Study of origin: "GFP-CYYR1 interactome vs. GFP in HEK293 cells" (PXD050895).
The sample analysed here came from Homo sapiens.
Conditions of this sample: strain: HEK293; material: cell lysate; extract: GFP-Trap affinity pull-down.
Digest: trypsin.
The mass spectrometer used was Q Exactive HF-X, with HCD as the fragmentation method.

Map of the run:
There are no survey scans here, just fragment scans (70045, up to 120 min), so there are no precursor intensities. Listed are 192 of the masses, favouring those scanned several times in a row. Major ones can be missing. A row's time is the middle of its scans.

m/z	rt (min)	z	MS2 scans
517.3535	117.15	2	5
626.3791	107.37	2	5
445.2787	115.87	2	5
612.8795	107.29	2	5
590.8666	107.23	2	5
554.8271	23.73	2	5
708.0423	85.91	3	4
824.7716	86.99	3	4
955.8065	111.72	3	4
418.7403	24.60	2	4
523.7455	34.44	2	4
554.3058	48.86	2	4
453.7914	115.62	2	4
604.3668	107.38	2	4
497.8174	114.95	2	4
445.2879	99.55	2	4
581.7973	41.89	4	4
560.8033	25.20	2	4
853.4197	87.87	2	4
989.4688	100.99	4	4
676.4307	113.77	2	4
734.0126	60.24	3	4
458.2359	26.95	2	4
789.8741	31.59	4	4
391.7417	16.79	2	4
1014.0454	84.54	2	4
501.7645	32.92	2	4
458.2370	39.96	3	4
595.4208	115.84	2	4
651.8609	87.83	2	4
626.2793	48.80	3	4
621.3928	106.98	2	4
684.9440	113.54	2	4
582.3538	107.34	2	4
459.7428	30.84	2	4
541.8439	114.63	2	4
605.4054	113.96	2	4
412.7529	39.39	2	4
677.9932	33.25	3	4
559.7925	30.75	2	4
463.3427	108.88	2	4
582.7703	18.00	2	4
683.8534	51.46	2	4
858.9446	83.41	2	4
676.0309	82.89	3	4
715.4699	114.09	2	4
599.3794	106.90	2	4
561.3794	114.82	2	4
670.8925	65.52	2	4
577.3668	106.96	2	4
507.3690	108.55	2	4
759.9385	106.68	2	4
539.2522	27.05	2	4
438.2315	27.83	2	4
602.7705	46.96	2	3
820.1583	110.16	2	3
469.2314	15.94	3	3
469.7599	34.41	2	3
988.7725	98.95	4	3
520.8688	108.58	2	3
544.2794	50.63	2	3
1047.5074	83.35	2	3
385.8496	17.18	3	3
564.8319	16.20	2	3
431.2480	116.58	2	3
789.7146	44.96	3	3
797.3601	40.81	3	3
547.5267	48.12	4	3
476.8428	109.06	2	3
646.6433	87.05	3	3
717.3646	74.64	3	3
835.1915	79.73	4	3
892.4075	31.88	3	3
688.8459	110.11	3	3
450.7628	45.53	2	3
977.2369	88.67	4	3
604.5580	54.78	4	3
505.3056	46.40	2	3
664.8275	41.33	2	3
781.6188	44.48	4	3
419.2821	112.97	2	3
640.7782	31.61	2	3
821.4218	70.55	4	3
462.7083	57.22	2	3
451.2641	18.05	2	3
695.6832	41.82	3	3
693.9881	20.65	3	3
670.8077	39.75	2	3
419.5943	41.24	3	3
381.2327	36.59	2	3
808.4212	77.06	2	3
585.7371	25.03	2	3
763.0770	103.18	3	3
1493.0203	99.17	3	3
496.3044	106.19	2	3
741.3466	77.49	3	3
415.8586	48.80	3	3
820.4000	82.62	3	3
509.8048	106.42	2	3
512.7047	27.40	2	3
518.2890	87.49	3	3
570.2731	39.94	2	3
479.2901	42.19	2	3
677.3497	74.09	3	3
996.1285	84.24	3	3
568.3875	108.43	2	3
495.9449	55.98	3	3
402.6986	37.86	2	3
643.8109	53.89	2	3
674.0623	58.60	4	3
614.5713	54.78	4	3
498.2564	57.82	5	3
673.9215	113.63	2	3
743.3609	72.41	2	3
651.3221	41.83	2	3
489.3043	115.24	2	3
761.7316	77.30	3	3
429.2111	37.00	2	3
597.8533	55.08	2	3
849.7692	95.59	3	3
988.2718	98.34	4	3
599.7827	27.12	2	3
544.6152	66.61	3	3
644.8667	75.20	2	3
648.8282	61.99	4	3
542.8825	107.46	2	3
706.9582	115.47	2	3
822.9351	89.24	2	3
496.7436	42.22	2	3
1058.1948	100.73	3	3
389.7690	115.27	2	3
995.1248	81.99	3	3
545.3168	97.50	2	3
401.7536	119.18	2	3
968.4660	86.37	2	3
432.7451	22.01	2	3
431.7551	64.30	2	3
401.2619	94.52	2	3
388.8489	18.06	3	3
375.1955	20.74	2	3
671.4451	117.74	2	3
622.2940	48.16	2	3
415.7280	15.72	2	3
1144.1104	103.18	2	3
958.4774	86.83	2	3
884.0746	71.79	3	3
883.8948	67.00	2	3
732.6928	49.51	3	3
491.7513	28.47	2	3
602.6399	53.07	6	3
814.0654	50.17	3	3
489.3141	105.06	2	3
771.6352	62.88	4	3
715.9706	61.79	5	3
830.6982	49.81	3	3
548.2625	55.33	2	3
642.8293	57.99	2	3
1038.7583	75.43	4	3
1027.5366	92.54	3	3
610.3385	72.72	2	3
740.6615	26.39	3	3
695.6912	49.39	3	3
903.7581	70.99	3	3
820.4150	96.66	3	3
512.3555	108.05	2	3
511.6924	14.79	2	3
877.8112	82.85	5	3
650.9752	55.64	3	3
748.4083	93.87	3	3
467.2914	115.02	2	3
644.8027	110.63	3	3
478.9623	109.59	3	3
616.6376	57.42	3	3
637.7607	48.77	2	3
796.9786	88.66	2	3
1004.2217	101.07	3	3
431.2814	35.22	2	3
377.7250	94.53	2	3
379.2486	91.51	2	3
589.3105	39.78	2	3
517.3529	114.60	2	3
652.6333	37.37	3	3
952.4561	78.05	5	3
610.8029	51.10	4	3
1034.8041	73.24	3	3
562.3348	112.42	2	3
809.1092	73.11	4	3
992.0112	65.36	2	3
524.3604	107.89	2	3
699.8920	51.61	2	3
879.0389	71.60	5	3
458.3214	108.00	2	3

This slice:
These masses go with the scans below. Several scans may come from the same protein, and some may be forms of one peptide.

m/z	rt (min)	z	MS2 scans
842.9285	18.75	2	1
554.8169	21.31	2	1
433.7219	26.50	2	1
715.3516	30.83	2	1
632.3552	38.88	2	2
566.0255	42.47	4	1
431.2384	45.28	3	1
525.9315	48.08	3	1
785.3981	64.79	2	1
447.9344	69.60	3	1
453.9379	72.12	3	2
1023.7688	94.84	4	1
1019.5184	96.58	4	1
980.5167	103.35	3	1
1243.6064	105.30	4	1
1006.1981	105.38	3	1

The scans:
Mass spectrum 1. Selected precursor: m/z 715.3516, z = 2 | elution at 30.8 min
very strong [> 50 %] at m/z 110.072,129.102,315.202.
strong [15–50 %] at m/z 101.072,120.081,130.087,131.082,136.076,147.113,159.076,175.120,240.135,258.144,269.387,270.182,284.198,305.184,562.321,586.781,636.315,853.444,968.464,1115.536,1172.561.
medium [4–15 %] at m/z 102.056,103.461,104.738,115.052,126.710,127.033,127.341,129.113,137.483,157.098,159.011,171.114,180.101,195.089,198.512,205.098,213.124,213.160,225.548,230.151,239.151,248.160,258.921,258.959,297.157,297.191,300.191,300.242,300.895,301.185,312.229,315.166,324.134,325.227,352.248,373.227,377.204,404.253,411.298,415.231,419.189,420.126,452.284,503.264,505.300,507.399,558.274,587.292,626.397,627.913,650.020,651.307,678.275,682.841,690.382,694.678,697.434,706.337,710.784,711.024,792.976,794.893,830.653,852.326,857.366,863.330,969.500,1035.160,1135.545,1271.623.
Candidate: SAVGFDYQGKTEK
Est. probability: 98%
Ion assignments:
  147.113 y1 +K
  377.204 y3 +TE
  505.300 y4 +K
  562.321 y5 +G
  690.382 y6 +Q
  853.444 y7 +Y
  968.464 y8 +D
  1115.536 y9 +F
  558.274 y9^2+
  1172.561 y10 +G
  586.781 y10^2+
  1271.623 y11 +V
  636.315 y11^2+
  159.076 b2 +SA
  258.144 b3 +V
  315.166 b4 +G
  129.102 y1-H2O
  130.087 y1-NH3
  240.135 b3-H2O
  297.157 b4-H2O
  131.082 a2
  230.151 a3
  706.337 prec-H2O^2+
  415.231 internal QGKT
  101.072 immonium Q
  102.056 immonium E
  120.081 immonium F
  136.076 immonium Y

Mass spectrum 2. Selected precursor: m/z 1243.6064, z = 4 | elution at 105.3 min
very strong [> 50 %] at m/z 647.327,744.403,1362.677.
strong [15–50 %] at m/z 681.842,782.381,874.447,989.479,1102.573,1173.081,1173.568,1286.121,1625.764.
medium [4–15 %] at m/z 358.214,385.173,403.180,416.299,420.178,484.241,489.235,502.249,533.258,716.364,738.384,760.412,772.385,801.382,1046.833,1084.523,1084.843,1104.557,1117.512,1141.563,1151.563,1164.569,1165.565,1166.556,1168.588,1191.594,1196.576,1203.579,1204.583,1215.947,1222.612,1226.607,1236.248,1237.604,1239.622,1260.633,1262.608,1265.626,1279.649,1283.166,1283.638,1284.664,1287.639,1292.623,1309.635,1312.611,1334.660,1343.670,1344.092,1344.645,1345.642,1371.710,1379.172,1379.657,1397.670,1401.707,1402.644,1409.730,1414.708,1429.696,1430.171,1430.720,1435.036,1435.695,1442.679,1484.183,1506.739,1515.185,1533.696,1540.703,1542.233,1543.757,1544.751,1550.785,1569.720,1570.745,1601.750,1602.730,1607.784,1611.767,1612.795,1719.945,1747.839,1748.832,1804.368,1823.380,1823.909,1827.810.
Candidate: not identified

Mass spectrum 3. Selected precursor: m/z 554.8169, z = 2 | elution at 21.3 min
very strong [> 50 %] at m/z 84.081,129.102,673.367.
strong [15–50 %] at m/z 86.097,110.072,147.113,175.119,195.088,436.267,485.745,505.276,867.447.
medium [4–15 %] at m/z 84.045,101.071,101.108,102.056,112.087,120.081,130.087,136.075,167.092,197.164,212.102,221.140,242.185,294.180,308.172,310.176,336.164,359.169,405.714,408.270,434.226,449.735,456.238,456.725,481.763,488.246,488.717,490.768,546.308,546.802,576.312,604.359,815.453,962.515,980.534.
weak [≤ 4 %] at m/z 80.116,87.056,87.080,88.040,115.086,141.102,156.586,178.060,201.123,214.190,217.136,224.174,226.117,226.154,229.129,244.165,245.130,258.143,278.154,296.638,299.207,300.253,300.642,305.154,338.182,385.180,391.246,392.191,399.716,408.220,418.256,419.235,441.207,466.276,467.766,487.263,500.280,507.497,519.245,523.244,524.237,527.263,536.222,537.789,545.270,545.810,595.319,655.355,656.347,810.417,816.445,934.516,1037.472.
Candidate: KIGHPAPNFK
Est. probability: 99%
Ion assignments:
  147.113 y1 +K
  294.180 y2 +F
  408.220 y3 +N
  505.276 y4 +P
  576.312 y5 +A
  673.367 y6 +P
  810.417 y7 +H
  405.714 y7^2+
  867.447 y8 +G
  434.226 y8^2+
  980.534 y9 +I
  490.768 y9^2+
  242.185 b2 +KI
  299.207 b3 +G
  436.267 b4 +H
  604.359 b6 +PA
  815.453 b8 +PN
  962.515 b9 +F
  481.763 b9^2+
  129.102 y1-H2O
  130.087 y1-NH3
  487.263 y4-H2O
  488.246 y4-NH3
  656.347 y6-NH3
  224.174 b2-H2O
  418.256 b4-H2O
  419.235 b4-NH3
  399.716 b8-NH3^2+
  101.108 a1
  214.190 a2
  408.270 a4
  545.810 prec-H2O^2+
  546.308 prec-NH3^2+
  167.092 internal GH-CO
  195.088 internal GH
  212.102 internal PN
  308.172 internal IGH
  359.169 internal PNF
  527.263 internal PAPNF
  84.081 immonium K-NH3
  86.097 immonium L/I
  87.056 immonium N
  110.072 immonium H
  120.081 immonium F

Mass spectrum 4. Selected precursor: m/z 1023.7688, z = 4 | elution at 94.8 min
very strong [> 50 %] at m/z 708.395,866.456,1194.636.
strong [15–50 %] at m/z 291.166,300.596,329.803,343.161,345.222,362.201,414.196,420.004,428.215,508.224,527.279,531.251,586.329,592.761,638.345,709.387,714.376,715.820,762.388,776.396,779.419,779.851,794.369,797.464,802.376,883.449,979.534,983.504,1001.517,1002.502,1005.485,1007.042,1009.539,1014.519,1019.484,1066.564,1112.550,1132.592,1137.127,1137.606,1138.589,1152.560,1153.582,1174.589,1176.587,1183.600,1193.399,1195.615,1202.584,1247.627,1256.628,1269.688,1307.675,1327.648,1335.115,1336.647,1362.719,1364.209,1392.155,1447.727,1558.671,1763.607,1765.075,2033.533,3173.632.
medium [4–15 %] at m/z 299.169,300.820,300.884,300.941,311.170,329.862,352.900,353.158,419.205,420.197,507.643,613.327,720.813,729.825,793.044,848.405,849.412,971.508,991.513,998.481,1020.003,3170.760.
Candidate: NM[Oxidation]SYQGFTKDN[Deamidated]GVVPVVKELMGEEILGASLSAPLTSYK isolated at M+2
Est. probability: 70%
Next best: N[Deamidated]M[Oxidation]SYQGFTKDNGVVPVVKELMGEEILGASLSAPLTSYK isolated at M+2 (confidence 15%)
Ion assignments, assuming the first:
  708.395 y6
  779.419 y7 +A
  866.456 y8 +S
  979.534 y9 +L
  1066.564 y10 +S
  1137.606 y11 +A
  1194.636 y12 +G
  1558.671 b14
  779.851 b14^2+
  1112.550 b20^2+
  1392.155 b25^2+
  762.388 y7-NH3
  849.412 y8-NH3
  1307.675 y25-NH3^2+

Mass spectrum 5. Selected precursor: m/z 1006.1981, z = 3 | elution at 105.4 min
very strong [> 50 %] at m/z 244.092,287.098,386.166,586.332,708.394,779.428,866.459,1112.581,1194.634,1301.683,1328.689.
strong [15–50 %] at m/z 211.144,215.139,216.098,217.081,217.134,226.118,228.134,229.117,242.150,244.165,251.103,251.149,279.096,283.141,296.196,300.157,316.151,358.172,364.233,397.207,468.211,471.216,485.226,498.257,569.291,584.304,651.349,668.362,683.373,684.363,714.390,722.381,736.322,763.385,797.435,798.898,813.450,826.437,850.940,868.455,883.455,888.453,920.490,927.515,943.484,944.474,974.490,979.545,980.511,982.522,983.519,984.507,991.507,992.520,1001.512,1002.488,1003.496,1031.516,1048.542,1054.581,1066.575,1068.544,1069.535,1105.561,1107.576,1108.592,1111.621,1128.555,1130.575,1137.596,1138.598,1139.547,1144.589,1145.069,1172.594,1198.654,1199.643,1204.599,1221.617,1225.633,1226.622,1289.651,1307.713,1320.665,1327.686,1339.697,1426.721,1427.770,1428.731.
Candidate: DNGVVPVVKELMGEEILGASLSAPLTSYK
Est. probability: 98%
Ion assignments:
  397.207 y3 +SYK
  498.257 y4 +T
  708.394 y6 +PL
  779.428 y7 +A
  866.459 y8 +S
  979.545 y9 +L
  1066.575 y10 +S
  1194.634 y12 +GA
  1307.713 y13 +L
  868.455 y17^2+
  287.098 b3 +DNG
  386.166 b4 +V
  798.898 b15^2+
  468.211 b5-NH3
  1301.683 b26-H2O^2+
  1426.721 b28-H2O^2+
  358.172 a4
  216.098 internal GAS
  242.150 internal LGA
  296.196 internal VVP

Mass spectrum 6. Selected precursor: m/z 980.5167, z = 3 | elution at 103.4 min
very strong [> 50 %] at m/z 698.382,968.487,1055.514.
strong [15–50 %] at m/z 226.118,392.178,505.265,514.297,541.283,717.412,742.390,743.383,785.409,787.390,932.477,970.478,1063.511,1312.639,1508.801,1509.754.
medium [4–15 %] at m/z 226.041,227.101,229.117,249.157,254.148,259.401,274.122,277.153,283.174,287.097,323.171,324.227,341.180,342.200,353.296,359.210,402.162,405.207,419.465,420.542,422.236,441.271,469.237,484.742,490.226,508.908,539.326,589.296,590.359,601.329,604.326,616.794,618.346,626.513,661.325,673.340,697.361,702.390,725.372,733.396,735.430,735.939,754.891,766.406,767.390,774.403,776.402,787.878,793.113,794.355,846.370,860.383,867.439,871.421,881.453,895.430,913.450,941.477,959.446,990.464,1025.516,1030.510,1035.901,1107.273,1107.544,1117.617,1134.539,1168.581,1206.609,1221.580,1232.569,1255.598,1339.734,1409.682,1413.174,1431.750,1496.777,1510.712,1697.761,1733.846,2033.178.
Candidate: YLDLLVSSPAFPQPVGSLSPEPMPLER
Est. probability: 99%
Ion assignments:
  514.297 y4
  323.171 y5^2+ +M
  742.390 y6 +P
  871.421 y7 +E
  968.487 y8 +P
  484.742 y8^2+
  1055.514 y9 +S
  1168.581 y10 +L
  1312.639 y12 +GS
  1508.801 y14 +PV
  754.891 y14^2+
  867.439 y16^2+ +PQ
  277.153 b2 +YL
  392.178 b3 +D
  505.265 b4 +L
  618.346 b5 +L
  717.412 b6 +V
  1431.750 b13
  725.372 y6-NH3
  697.361 y13-H2O^2+
  932.477 y17-NH3^2+
  249.157 a2
  254.148 internal PVG
  341.180 internal PVGS
  342.200 internal LDL
  422.236 internal PQPV
  441.271 internal DLLV
Probable co-eluting peptide: MAAIGTDKELSDLLDFSAMFSPPVNSGK, charge 3, m/z 981.14; its peaks: b3 274.122, y4 405.207, y6 601.329, y7 698.382, y8 785.409, y12 1221.580, b12 1232.569

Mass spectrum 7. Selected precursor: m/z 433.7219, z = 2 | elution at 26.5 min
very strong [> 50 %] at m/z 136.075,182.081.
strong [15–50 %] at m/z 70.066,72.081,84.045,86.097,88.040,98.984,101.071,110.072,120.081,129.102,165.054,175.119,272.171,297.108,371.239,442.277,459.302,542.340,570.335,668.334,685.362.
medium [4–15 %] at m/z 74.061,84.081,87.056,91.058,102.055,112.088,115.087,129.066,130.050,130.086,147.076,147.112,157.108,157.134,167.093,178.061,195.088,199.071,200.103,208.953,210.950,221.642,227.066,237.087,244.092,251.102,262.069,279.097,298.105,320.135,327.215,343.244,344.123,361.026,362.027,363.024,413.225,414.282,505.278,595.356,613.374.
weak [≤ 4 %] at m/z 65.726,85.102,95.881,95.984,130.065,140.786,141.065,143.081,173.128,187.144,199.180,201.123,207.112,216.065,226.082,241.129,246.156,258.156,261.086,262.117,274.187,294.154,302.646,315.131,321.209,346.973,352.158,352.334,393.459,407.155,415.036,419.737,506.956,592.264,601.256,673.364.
Candidate: RTIAQDY
Est. probability: 95%
Ion assignments:
  182.081 y1 +Y
  297.108 y2 +D
  258.156 b2 +RT
  371.239 b3 +I
  442.277 b4 +A
  221.642 b4^2+
  570.335 b5 +Q
  685.362 b6 +D
  279.097 y2-H2O
  407.155 y3-H2O
  592.264 y5-NH3
  241.129 b2-NH3
  668.334 b6-NH3
  343.244 a3
  414.282 a4
  542.340 a5
  200.103 internal AQ
  244.092 internal QD
  315.131 internal AQD
  74.061 immonium T
  84.045 immonium Q-NH3
  86.097 immonium L/I
  88.040 immonium D
  101.071 immonium Q
  112.088 immonium R-NH3
  136.075 immonium Y

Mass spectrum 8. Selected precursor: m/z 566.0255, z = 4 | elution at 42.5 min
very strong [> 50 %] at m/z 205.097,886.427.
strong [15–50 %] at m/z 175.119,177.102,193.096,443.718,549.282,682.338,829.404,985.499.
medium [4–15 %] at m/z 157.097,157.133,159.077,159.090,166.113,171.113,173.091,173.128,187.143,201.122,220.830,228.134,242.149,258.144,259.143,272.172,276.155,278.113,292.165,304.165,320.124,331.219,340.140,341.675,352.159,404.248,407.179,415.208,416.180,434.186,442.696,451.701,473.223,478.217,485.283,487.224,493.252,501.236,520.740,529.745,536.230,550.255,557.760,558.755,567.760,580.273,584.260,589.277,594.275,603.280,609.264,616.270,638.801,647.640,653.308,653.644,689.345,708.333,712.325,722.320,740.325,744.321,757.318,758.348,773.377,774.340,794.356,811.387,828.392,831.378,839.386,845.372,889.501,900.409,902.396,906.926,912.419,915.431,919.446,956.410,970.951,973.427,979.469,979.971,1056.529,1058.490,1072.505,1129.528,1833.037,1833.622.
Candidate: FGVQSERQDSAAVGFDYKEK
Est. probability: 99%
Ion assignments:
  276.155 y2 +EK
  404.248 y3 +K
  682.338 y5 +DY
  341.675 y5^2+
  829.404 y6 +F
  415.208 y6^2+
  886.427 y7 +G
  443.718 y7^2+
  985.499 y8 +V
  493.252 y8^2+
  1056.529 y9 +A
  915.431 y16^2+
  979.469 y17^2+ +Q
  653.308 y17^3+
  205.097 b2 +FG
  304.165 b3 +V
  567.760 b10^2+
  603.280 b11^2+ +A
  638.801 b12^2+ +A
  258.144 y2-H2O
  811.387 y6-H2O
  906.926 y16-NH3^2+
  970.951 y17-NH3^2+
  558.755 b10-H2O^2+
  594.275 b11-H2O^2+
  708.333 b14-NH3^2+
  839.386 b16-NH3^2+
  177.102 a2
  157.097 internal GV
  159.077 internal SA
  171.113 internal AV
  228.134 internal VQ
  242.149 internal AAV
  292.165 internal YK
  320.124 internal GFD
  487.224 internal RQDS
  536.230 internal DYKE
  653.644 y17^3+ 13C
  979.971 y17^2+ 13C

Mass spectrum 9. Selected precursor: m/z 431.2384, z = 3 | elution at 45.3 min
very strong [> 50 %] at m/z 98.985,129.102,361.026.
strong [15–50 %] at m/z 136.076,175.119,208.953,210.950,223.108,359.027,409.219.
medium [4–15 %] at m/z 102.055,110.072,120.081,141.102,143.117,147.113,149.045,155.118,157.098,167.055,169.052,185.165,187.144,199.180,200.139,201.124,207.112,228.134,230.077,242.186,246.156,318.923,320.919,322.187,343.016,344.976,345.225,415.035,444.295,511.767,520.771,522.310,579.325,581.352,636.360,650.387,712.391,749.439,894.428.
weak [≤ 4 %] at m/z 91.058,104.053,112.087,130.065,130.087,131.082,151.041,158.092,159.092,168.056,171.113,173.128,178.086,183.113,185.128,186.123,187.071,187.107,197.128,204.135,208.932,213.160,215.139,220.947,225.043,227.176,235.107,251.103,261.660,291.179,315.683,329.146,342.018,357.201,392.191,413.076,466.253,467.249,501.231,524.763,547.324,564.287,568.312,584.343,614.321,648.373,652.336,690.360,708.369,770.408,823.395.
Candidate: GVLKADEGISFR
Est. probability: 99%
Ion assignments:
  175.119 y1 +R
  322.187 y2 +F
  409.219 y3 +S
  522.310 y4 +I
  261.660 y4^2+
  579.325 y5 +G
  708.369 y6 +E
  823.395 y7 +D
  894.428 y8 +A
  511.767 y9^2+ +K
  568.312 y10^2+ +L
  157.098 b2 +GV
  584.343 b6
  357.201 b7^2+ +E
  770.408 b8 +G
  158.092 y1-NH3
  392.191 y3-NH3
  690.360 y6-H2O
  129.102 a2
  242.186 a3
  102.055 immonium E
  112.087 immonium R-NH3
  120.081 immonium F

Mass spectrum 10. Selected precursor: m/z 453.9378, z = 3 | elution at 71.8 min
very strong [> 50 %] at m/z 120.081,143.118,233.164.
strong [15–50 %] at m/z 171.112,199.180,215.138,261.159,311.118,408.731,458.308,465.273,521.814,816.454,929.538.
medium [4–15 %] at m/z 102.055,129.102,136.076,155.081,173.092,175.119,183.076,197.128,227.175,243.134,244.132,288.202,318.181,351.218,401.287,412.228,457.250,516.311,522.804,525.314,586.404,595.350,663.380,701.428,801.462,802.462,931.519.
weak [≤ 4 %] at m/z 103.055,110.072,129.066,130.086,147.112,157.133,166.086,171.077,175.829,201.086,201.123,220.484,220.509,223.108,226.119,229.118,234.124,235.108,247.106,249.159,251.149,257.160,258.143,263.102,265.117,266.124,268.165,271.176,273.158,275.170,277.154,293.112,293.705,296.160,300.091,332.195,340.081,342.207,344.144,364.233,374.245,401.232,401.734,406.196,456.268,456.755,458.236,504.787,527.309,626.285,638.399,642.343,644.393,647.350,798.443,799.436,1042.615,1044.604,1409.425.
Candidate: GLFIIDDKGILR
Est. probability: 99%
Ion assignments:
  175.119 y1 +R
  288.202 y2 +L
  401.287 y3 +I
  458.308 y4 +G
  586.404 y5 +K
  293.705 y5^2+
  701.428 y6 +D
  351.218 y6^2+
  816.454 y7 +D
  408.731 y7^2+
  929.538 y8 +I
  465.273 y8^2+
  1042.615 y9 +I
  521.814 y9^2+
  595.350 y10^2+ +F
  171.112 b2 +GL
  318.181 b3 +F
  271.176 y2-NH3
  798.443 y7-H2O
  799.436 y7-NH3
  456.268 y8-H2O^2+
  143.118 a2
  199.180 internal II-CO
  201.123 internal ID-CO
  227.175 internal II
  229.118 internal ID
  233.164 internal LF-CO
  261.159 internal LF
  344.144 internal IDD
  374.245 internal LFI
  120.081 immonium F

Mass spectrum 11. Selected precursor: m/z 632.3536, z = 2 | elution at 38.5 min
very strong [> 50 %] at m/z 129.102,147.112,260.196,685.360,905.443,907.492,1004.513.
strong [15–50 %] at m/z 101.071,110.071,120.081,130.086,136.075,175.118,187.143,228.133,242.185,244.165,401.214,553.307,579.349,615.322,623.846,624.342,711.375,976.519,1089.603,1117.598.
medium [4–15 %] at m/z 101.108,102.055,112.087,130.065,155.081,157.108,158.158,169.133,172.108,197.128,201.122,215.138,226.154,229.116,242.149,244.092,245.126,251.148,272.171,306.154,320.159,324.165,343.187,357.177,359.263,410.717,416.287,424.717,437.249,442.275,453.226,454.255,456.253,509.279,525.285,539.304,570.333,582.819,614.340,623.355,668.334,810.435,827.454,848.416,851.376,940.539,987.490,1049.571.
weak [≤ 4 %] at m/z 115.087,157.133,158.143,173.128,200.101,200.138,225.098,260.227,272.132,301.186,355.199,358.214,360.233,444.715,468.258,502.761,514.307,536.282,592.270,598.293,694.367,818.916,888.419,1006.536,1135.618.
Compared with scan 7, the neutral mass is about 397.26 Da heavier. Shared peaks include scan 7's b4, b5 and b6. Shifted by that mass: scan 7's y1 to 579.349 (y5 here), y2 to 694.367 (y6 here).
Candidate: RTIAQDYGVLK
Est. probability: 99%
Ion assignments:
  147.112 y1 +K
  260.196 y2 +L
  359.263 y3 +V
  416.287 y4 +G
  579.349 y5 +Y
  694.367 y6 +D
  442.275 b4
  570.333 b5 +Q
  685.360 b6 +D
  343.187 b6^2+
  848.416 b7 +Y
  424.717 b7^2+
  905.443 b8 +G
  453.226 b8^2+
  1004.513 b9 +V
  502.761 b9^2+
  1117.598 b10 +L
  129.102 y1-H2O
  130.086 y1-NH3
  242.185 y2-H2O
  553.307 b5-NH3
  668.334 b6-NH3
  888.419 b8-NH3
  444.715 b8-NH3^2+
  987.490 b9-NH3
  976.519 a9
  1089.603 a10
  623.355 prec-H2O^2+
  623.846 prec-NH3^2+
  172.108 internal AQ-CO
  187.143 internal TI-CO
  197.128 internal TI-H2O
  200.101 internal AQ
  215.138 internal TI
  244.092 internal QD
  320.159 internal YGV
  101.071 immonium Q
  101.108 immonium K
  112.087 immonium R-NH3
  136.075 immonium Y
  624.342 prec-NH3^2+ 13C

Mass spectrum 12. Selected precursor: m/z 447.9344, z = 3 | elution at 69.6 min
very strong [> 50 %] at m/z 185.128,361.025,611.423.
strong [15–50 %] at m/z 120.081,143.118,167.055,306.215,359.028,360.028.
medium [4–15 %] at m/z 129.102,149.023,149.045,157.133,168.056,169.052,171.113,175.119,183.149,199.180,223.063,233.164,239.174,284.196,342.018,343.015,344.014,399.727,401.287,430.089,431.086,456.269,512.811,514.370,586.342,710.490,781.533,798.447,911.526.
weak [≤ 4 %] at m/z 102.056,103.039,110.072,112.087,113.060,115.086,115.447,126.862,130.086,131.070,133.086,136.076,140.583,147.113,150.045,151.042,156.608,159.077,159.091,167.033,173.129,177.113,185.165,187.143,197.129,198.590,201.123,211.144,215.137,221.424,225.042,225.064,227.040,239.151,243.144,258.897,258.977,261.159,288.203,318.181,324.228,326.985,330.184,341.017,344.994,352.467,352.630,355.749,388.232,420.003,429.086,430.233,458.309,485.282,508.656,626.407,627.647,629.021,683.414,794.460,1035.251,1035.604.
Compared with scan 10, this peptide measures about 18.01 Da lighter. The peaks in common include that scan's b2, b3, y1, y2, y3 and y4. Shifted by that mass, divided by the ion's charge: scan 10's y6 to 683.414, y7 to 798.447, y7^2+ to 399.727, y8 to 911.526, y8^2+ to 456.269.
Candidate: GLFIIDD[Dehydrated]KGILR
Est. probability: 50%
Next best: GLFIID[Dehydrated]DKGILR (confidence 20%)
Ion assignments, assuming the first:
  175.119 y1 +R
  288.203 y2 +L
  401.287 y3 +I
  458.309 y4 +G
  683.414 y6 +D[Dehydrated]K
  798.447 y7 +D
  399.727 y7^2+
  911.526 y8 +I
  456.269 y8^2+
  512.811 y9^2+ +I
  586.342 y10^2+ +F
  171.113 b2 +GL
  318.181 b3 +F
  143.118 a2
  112.087 immonium R-NH3
  120.081 immonium F

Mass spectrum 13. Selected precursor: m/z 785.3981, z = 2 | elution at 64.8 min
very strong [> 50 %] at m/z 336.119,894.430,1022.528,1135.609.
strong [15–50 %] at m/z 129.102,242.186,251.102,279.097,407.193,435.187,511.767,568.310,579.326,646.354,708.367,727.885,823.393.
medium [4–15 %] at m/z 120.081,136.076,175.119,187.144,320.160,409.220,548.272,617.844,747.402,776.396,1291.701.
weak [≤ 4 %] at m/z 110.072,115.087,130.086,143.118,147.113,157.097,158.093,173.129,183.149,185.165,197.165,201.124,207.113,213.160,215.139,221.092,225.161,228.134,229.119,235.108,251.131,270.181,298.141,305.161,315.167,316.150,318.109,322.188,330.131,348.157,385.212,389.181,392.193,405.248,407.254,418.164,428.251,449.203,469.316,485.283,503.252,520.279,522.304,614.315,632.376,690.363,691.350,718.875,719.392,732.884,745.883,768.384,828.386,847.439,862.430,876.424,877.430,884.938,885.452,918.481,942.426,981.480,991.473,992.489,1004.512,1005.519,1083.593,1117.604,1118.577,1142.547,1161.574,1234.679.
Compared with scan 9, the neutral mass is about 278.09 Da heavier. Recurring here: that scan's y3, y4, y5, y6, y7, y8, y9^2+ and y10^2+. Shifted by that mass: scan 9's b2 to 435.187 (b4 here), b6 to 862.430 (b8 here).
Candidate: DYGVLKADEGISFR
Est. probability: 99%
Ion assignments:
  175.119 y1 +R
  322.188 y2 +F
  409.220 y3 +S
  522.304 y4 +I
  579.326 y5 +G
  708.367 y6 +E
  823.393 y7 +D
  894.430 y8 +A
  1022.528 y9 +K
  511.767 y9^2+
  1135.609 y10 +L
  568.310 y10^2+
  1234.679 y11 +V
  617.844 y11^2+
  1291.701 y12 +G
  646.354 y12^2+
  727.885 y13^2+ +Y
  279.097 b2 +DY
  336.119 b3 +G
  435.187 b4 +V
  548.272 b5 +L
  747.402 b7 +KA
  862.430 b8 +D
  991.473 b9 +E
  1161.574 b11 +GI
  158.093 y1-NH3
  305.161 y2-NH3
  392.193 y3-NH3
  690.363 y6-H2O
  876.424 y8-H2O
  1004.512 y9-H2O
  503.252 y9-NH3^2+
  1117.604 y10-H2O
  1118.577 y10-NH3
  718.875 y13-H2O^2+
  318.109 b3-H2O
  251.102 a2
  407.193 a4
  520.279 a5
  776.396 prec-H2O^2+
  129.102 internal GV-CO
  157.097 internal GV
  173.129 internal IS-CO
  185.165 internal VL-CO
  201.124 internal IS
  207.113 internal SF-CO
  213.160 internal VL
  221.092 internal YG
  235.108 internal SF
  242.186 internal LK
  270.181 internal GVL
  315.167 internal KAD
  320.160 internal YGV
  428.251 internal LKAD
  120.081 immonium F
  136.076 immonium Y

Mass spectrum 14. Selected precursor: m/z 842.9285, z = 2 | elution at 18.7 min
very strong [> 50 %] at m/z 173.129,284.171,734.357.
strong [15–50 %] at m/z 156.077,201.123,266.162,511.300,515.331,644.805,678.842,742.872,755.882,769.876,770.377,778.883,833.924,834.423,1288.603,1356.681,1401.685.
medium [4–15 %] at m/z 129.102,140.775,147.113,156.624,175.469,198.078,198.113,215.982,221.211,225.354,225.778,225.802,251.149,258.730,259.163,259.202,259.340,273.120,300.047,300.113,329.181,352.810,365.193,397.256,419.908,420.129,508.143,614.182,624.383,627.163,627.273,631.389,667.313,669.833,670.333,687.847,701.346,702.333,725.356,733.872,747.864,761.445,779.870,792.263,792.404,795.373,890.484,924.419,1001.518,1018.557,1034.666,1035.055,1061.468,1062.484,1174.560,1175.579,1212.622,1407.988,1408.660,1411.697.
Candidate: TVQGSGHQEHINIHK
Est. probability: 99%
Ion assignments:
  147.113 y1 +K
  284.171 y2 +H
  397.256 y3 +I
  511.300 y4 +N
  624.383 y5 +I
  761.445 y6 +H
  890.484 y7 +E
  1212.622 y10 +GHQ
  1356.681 y12 +GS
  678.842 y12^2+
  742.872 y13^2+ +Q
  792.404 y14^2+ +V
  201.123 b2 +TV
  329.181 b3 +Q
  667.313 b7
  795.373 b8 +Q
  924.419 b9 +E
  1061.468 b10 +H
  1174.560 b11 +I
  1288.603 b12 +N
  644.805 b12^2+
  1401.685 b13 +I
  701.346 b13^2+
  769.876 b14^2+ +H
  129.102 y1-H2O
  266.162 y2-H2O
  1001.518 y8-NH3
  669.833 y12-H2O^2+
  670.333 y12-NH3^2+
  733.872 y13-H2O^2+
  734.357 y13-NH3^2+
  173.129 a2
  833.924 prec-H2O^2+
  834.423 prec-NH3^2+
  251.149 internal HI
  273.120 internal QGS
  365.193 internal HIN
  770.377 b14^2+ 13C

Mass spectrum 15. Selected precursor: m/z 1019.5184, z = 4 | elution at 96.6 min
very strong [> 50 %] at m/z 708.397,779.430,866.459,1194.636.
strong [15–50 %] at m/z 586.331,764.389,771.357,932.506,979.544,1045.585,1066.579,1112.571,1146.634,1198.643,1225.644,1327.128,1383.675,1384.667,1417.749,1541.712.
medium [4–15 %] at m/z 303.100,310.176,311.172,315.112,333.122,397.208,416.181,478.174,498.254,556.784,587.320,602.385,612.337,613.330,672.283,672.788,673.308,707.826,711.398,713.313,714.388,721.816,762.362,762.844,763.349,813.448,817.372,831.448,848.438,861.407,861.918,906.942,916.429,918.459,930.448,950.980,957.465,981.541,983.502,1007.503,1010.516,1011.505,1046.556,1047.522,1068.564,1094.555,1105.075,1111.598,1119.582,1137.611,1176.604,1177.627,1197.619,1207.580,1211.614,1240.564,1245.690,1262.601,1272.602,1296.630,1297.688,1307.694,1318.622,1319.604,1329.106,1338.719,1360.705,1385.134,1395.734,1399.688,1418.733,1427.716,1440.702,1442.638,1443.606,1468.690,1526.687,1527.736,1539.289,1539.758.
Candidate: NMSYQGFTKDNGVVPVVKELMGEEILGASLSAPLTSYK isolated at M+2
Est. probability: 90%
Ion assignments:
  310.176 y2 +YK
  397.208 y3 +S
  498.254 y4 +T
  708.397 y6 +PL
  779.430 y7 +A
  866.459 y8 +S
  979.544 y9 +L
  1066.579 y10 +S
  1137.611 y11 +A
  1194.636 y12 +G
  333.122 b3 +NMS
  672.283 b12^2+
  1442.638 b13 +V
  721.816 b13^2+
  1541.712 b14 +V
  771.357 b14^2+
  1047.522 b19^2+
  1262.601 b23^2+
  1327.128 b24^2+ +E
  1383.675 b25^2+ +I
  848.438 y8-H2O
  1307.694 y25-NH3^2+
  315.112 b3-H2O
  478.174 b4-H2O
  713.313 b13-NH3^2+
  762.844 b14-NH3^2+
  1318.622 b24-NH3^2+
  672.788 b12^2+ 13C
  763.349 b14-NH3^2+ 13C

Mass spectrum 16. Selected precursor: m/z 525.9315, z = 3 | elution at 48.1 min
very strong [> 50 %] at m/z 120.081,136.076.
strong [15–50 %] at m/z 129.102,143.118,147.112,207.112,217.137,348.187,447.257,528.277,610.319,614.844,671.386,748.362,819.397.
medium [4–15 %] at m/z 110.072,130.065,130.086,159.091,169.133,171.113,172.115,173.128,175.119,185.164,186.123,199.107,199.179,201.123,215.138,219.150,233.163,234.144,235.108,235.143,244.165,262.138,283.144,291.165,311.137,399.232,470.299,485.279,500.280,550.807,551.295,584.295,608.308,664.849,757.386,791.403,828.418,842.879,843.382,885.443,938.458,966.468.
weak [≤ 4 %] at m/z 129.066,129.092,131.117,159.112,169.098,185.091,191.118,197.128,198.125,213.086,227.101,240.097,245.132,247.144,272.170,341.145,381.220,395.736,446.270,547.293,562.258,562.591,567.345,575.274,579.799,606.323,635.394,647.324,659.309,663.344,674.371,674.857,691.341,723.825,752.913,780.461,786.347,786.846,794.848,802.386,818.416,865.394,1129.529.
Candidate: RLEEYGAFYVGGSK
Est. probability: 99%
Ion assignments:
  147.112 y1 +K
  234.144 y2 +S
  291.165 y3 +G
  348.187 y4 +G
  447.257 y5 +V
  610.319 y6 +Y
  757.386 y7 +F
  828.418 y8 +A
  885.443 y9 +G
  399.232 b3 +RLE
  528.277 b4 +E
  691.341 b5 +Y
  748.362 b6 +G
  819.397 b7 +A
  966.468 b8 +F
  1129.529 b9 +Y
  129.102 y1-H2O
  130.086 y1-NH3
  381.220 b3-H2O
  191.118 b3-H2O^2+
  500.280 a4
  663.344 a5
  791.403 a7
  129.066 internal GA
  283.144 internal FY-CO
  311.137 internal FY
  120.081 immonium F
  136.076 immonium Y

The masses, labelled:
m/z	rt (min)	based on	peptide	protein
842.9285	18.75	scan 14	TVQGSGHQEHINIHK	CTTN
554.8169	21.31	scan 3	KIGHPAPNFK	PRDX1
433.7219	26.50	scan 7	RTIAQDY	PRDX1
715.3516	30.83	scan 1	SAVGFDYQGKTEK	CTTN
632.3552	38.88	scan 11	RTIAQDYGVLK	PRDX1
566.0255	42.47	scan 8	FGVQSERQDSAAVGFDYKEK	CTTN
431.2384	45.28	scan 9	GVLKADEGISFR	PRDX1
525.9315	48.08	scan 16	RLEEYGAFYVGGSK	DPH2
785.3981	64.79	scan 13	DYGVLKADEGISFR	PRDX1
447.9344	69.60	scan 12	GLFIIDD[Dehydrated]KGILR (uncertain)	PRDX1 (or a close relative), if the peptide is right
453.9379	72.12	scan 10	GLFIIDDKGILR	PRDX1 (or a close relative)
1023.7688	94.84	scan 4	NM[Oxidation]SYQGFTKDN[Deamidated]GVVPVVKELMGEEILGASLSAPLTSYK isolated at M+2 (uncertain)	LARS1
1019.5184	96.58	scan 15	NMSYQGFTKDNGVVPVVKELMGEEILGASLSAPLTSYK isolated at M+2	LARS1
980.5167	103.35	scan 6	YLDLLVSSPAFPQPVGSLSPEPMPLER	DPH2
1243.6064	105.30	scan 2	unassigned	-
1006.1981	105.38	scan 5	DNGVVPVVKELMGEEILGASLSAPLTSYK	LARS1

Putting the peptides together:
- Scans 1, 8 and 14: 3 peptides of Src substrate cortactin (CTTN, Q14247). These scans cover residues 43-57, 172-184 and 273-292 of its 550 residues.
- Scans 3, 7, 9, 10, 11 and 13: 6 peptides of Peroxiredoxin-1 (PRDX1, Q06830). These scans cover residues 7-16 and 110-140 of its 199 residues. 1 of the peptides could also come from a close relative. Scan 12 may belong here too.
- Scans 4, 5 and 15: 2 peptides of Leucine--tRNA ligase, cytoplasmic (LARS1, Q9P2J5). These scans cover residues 333-370 of its 1176 residues.
- Scans 6 and 16: 2 peptides of 2-(3-amino-3-carboxypropyl)histidine synthase subunit 2 (DPH2, Q9BQC3). These scans cover residues 172-198 and 210-223 of its 489 residues.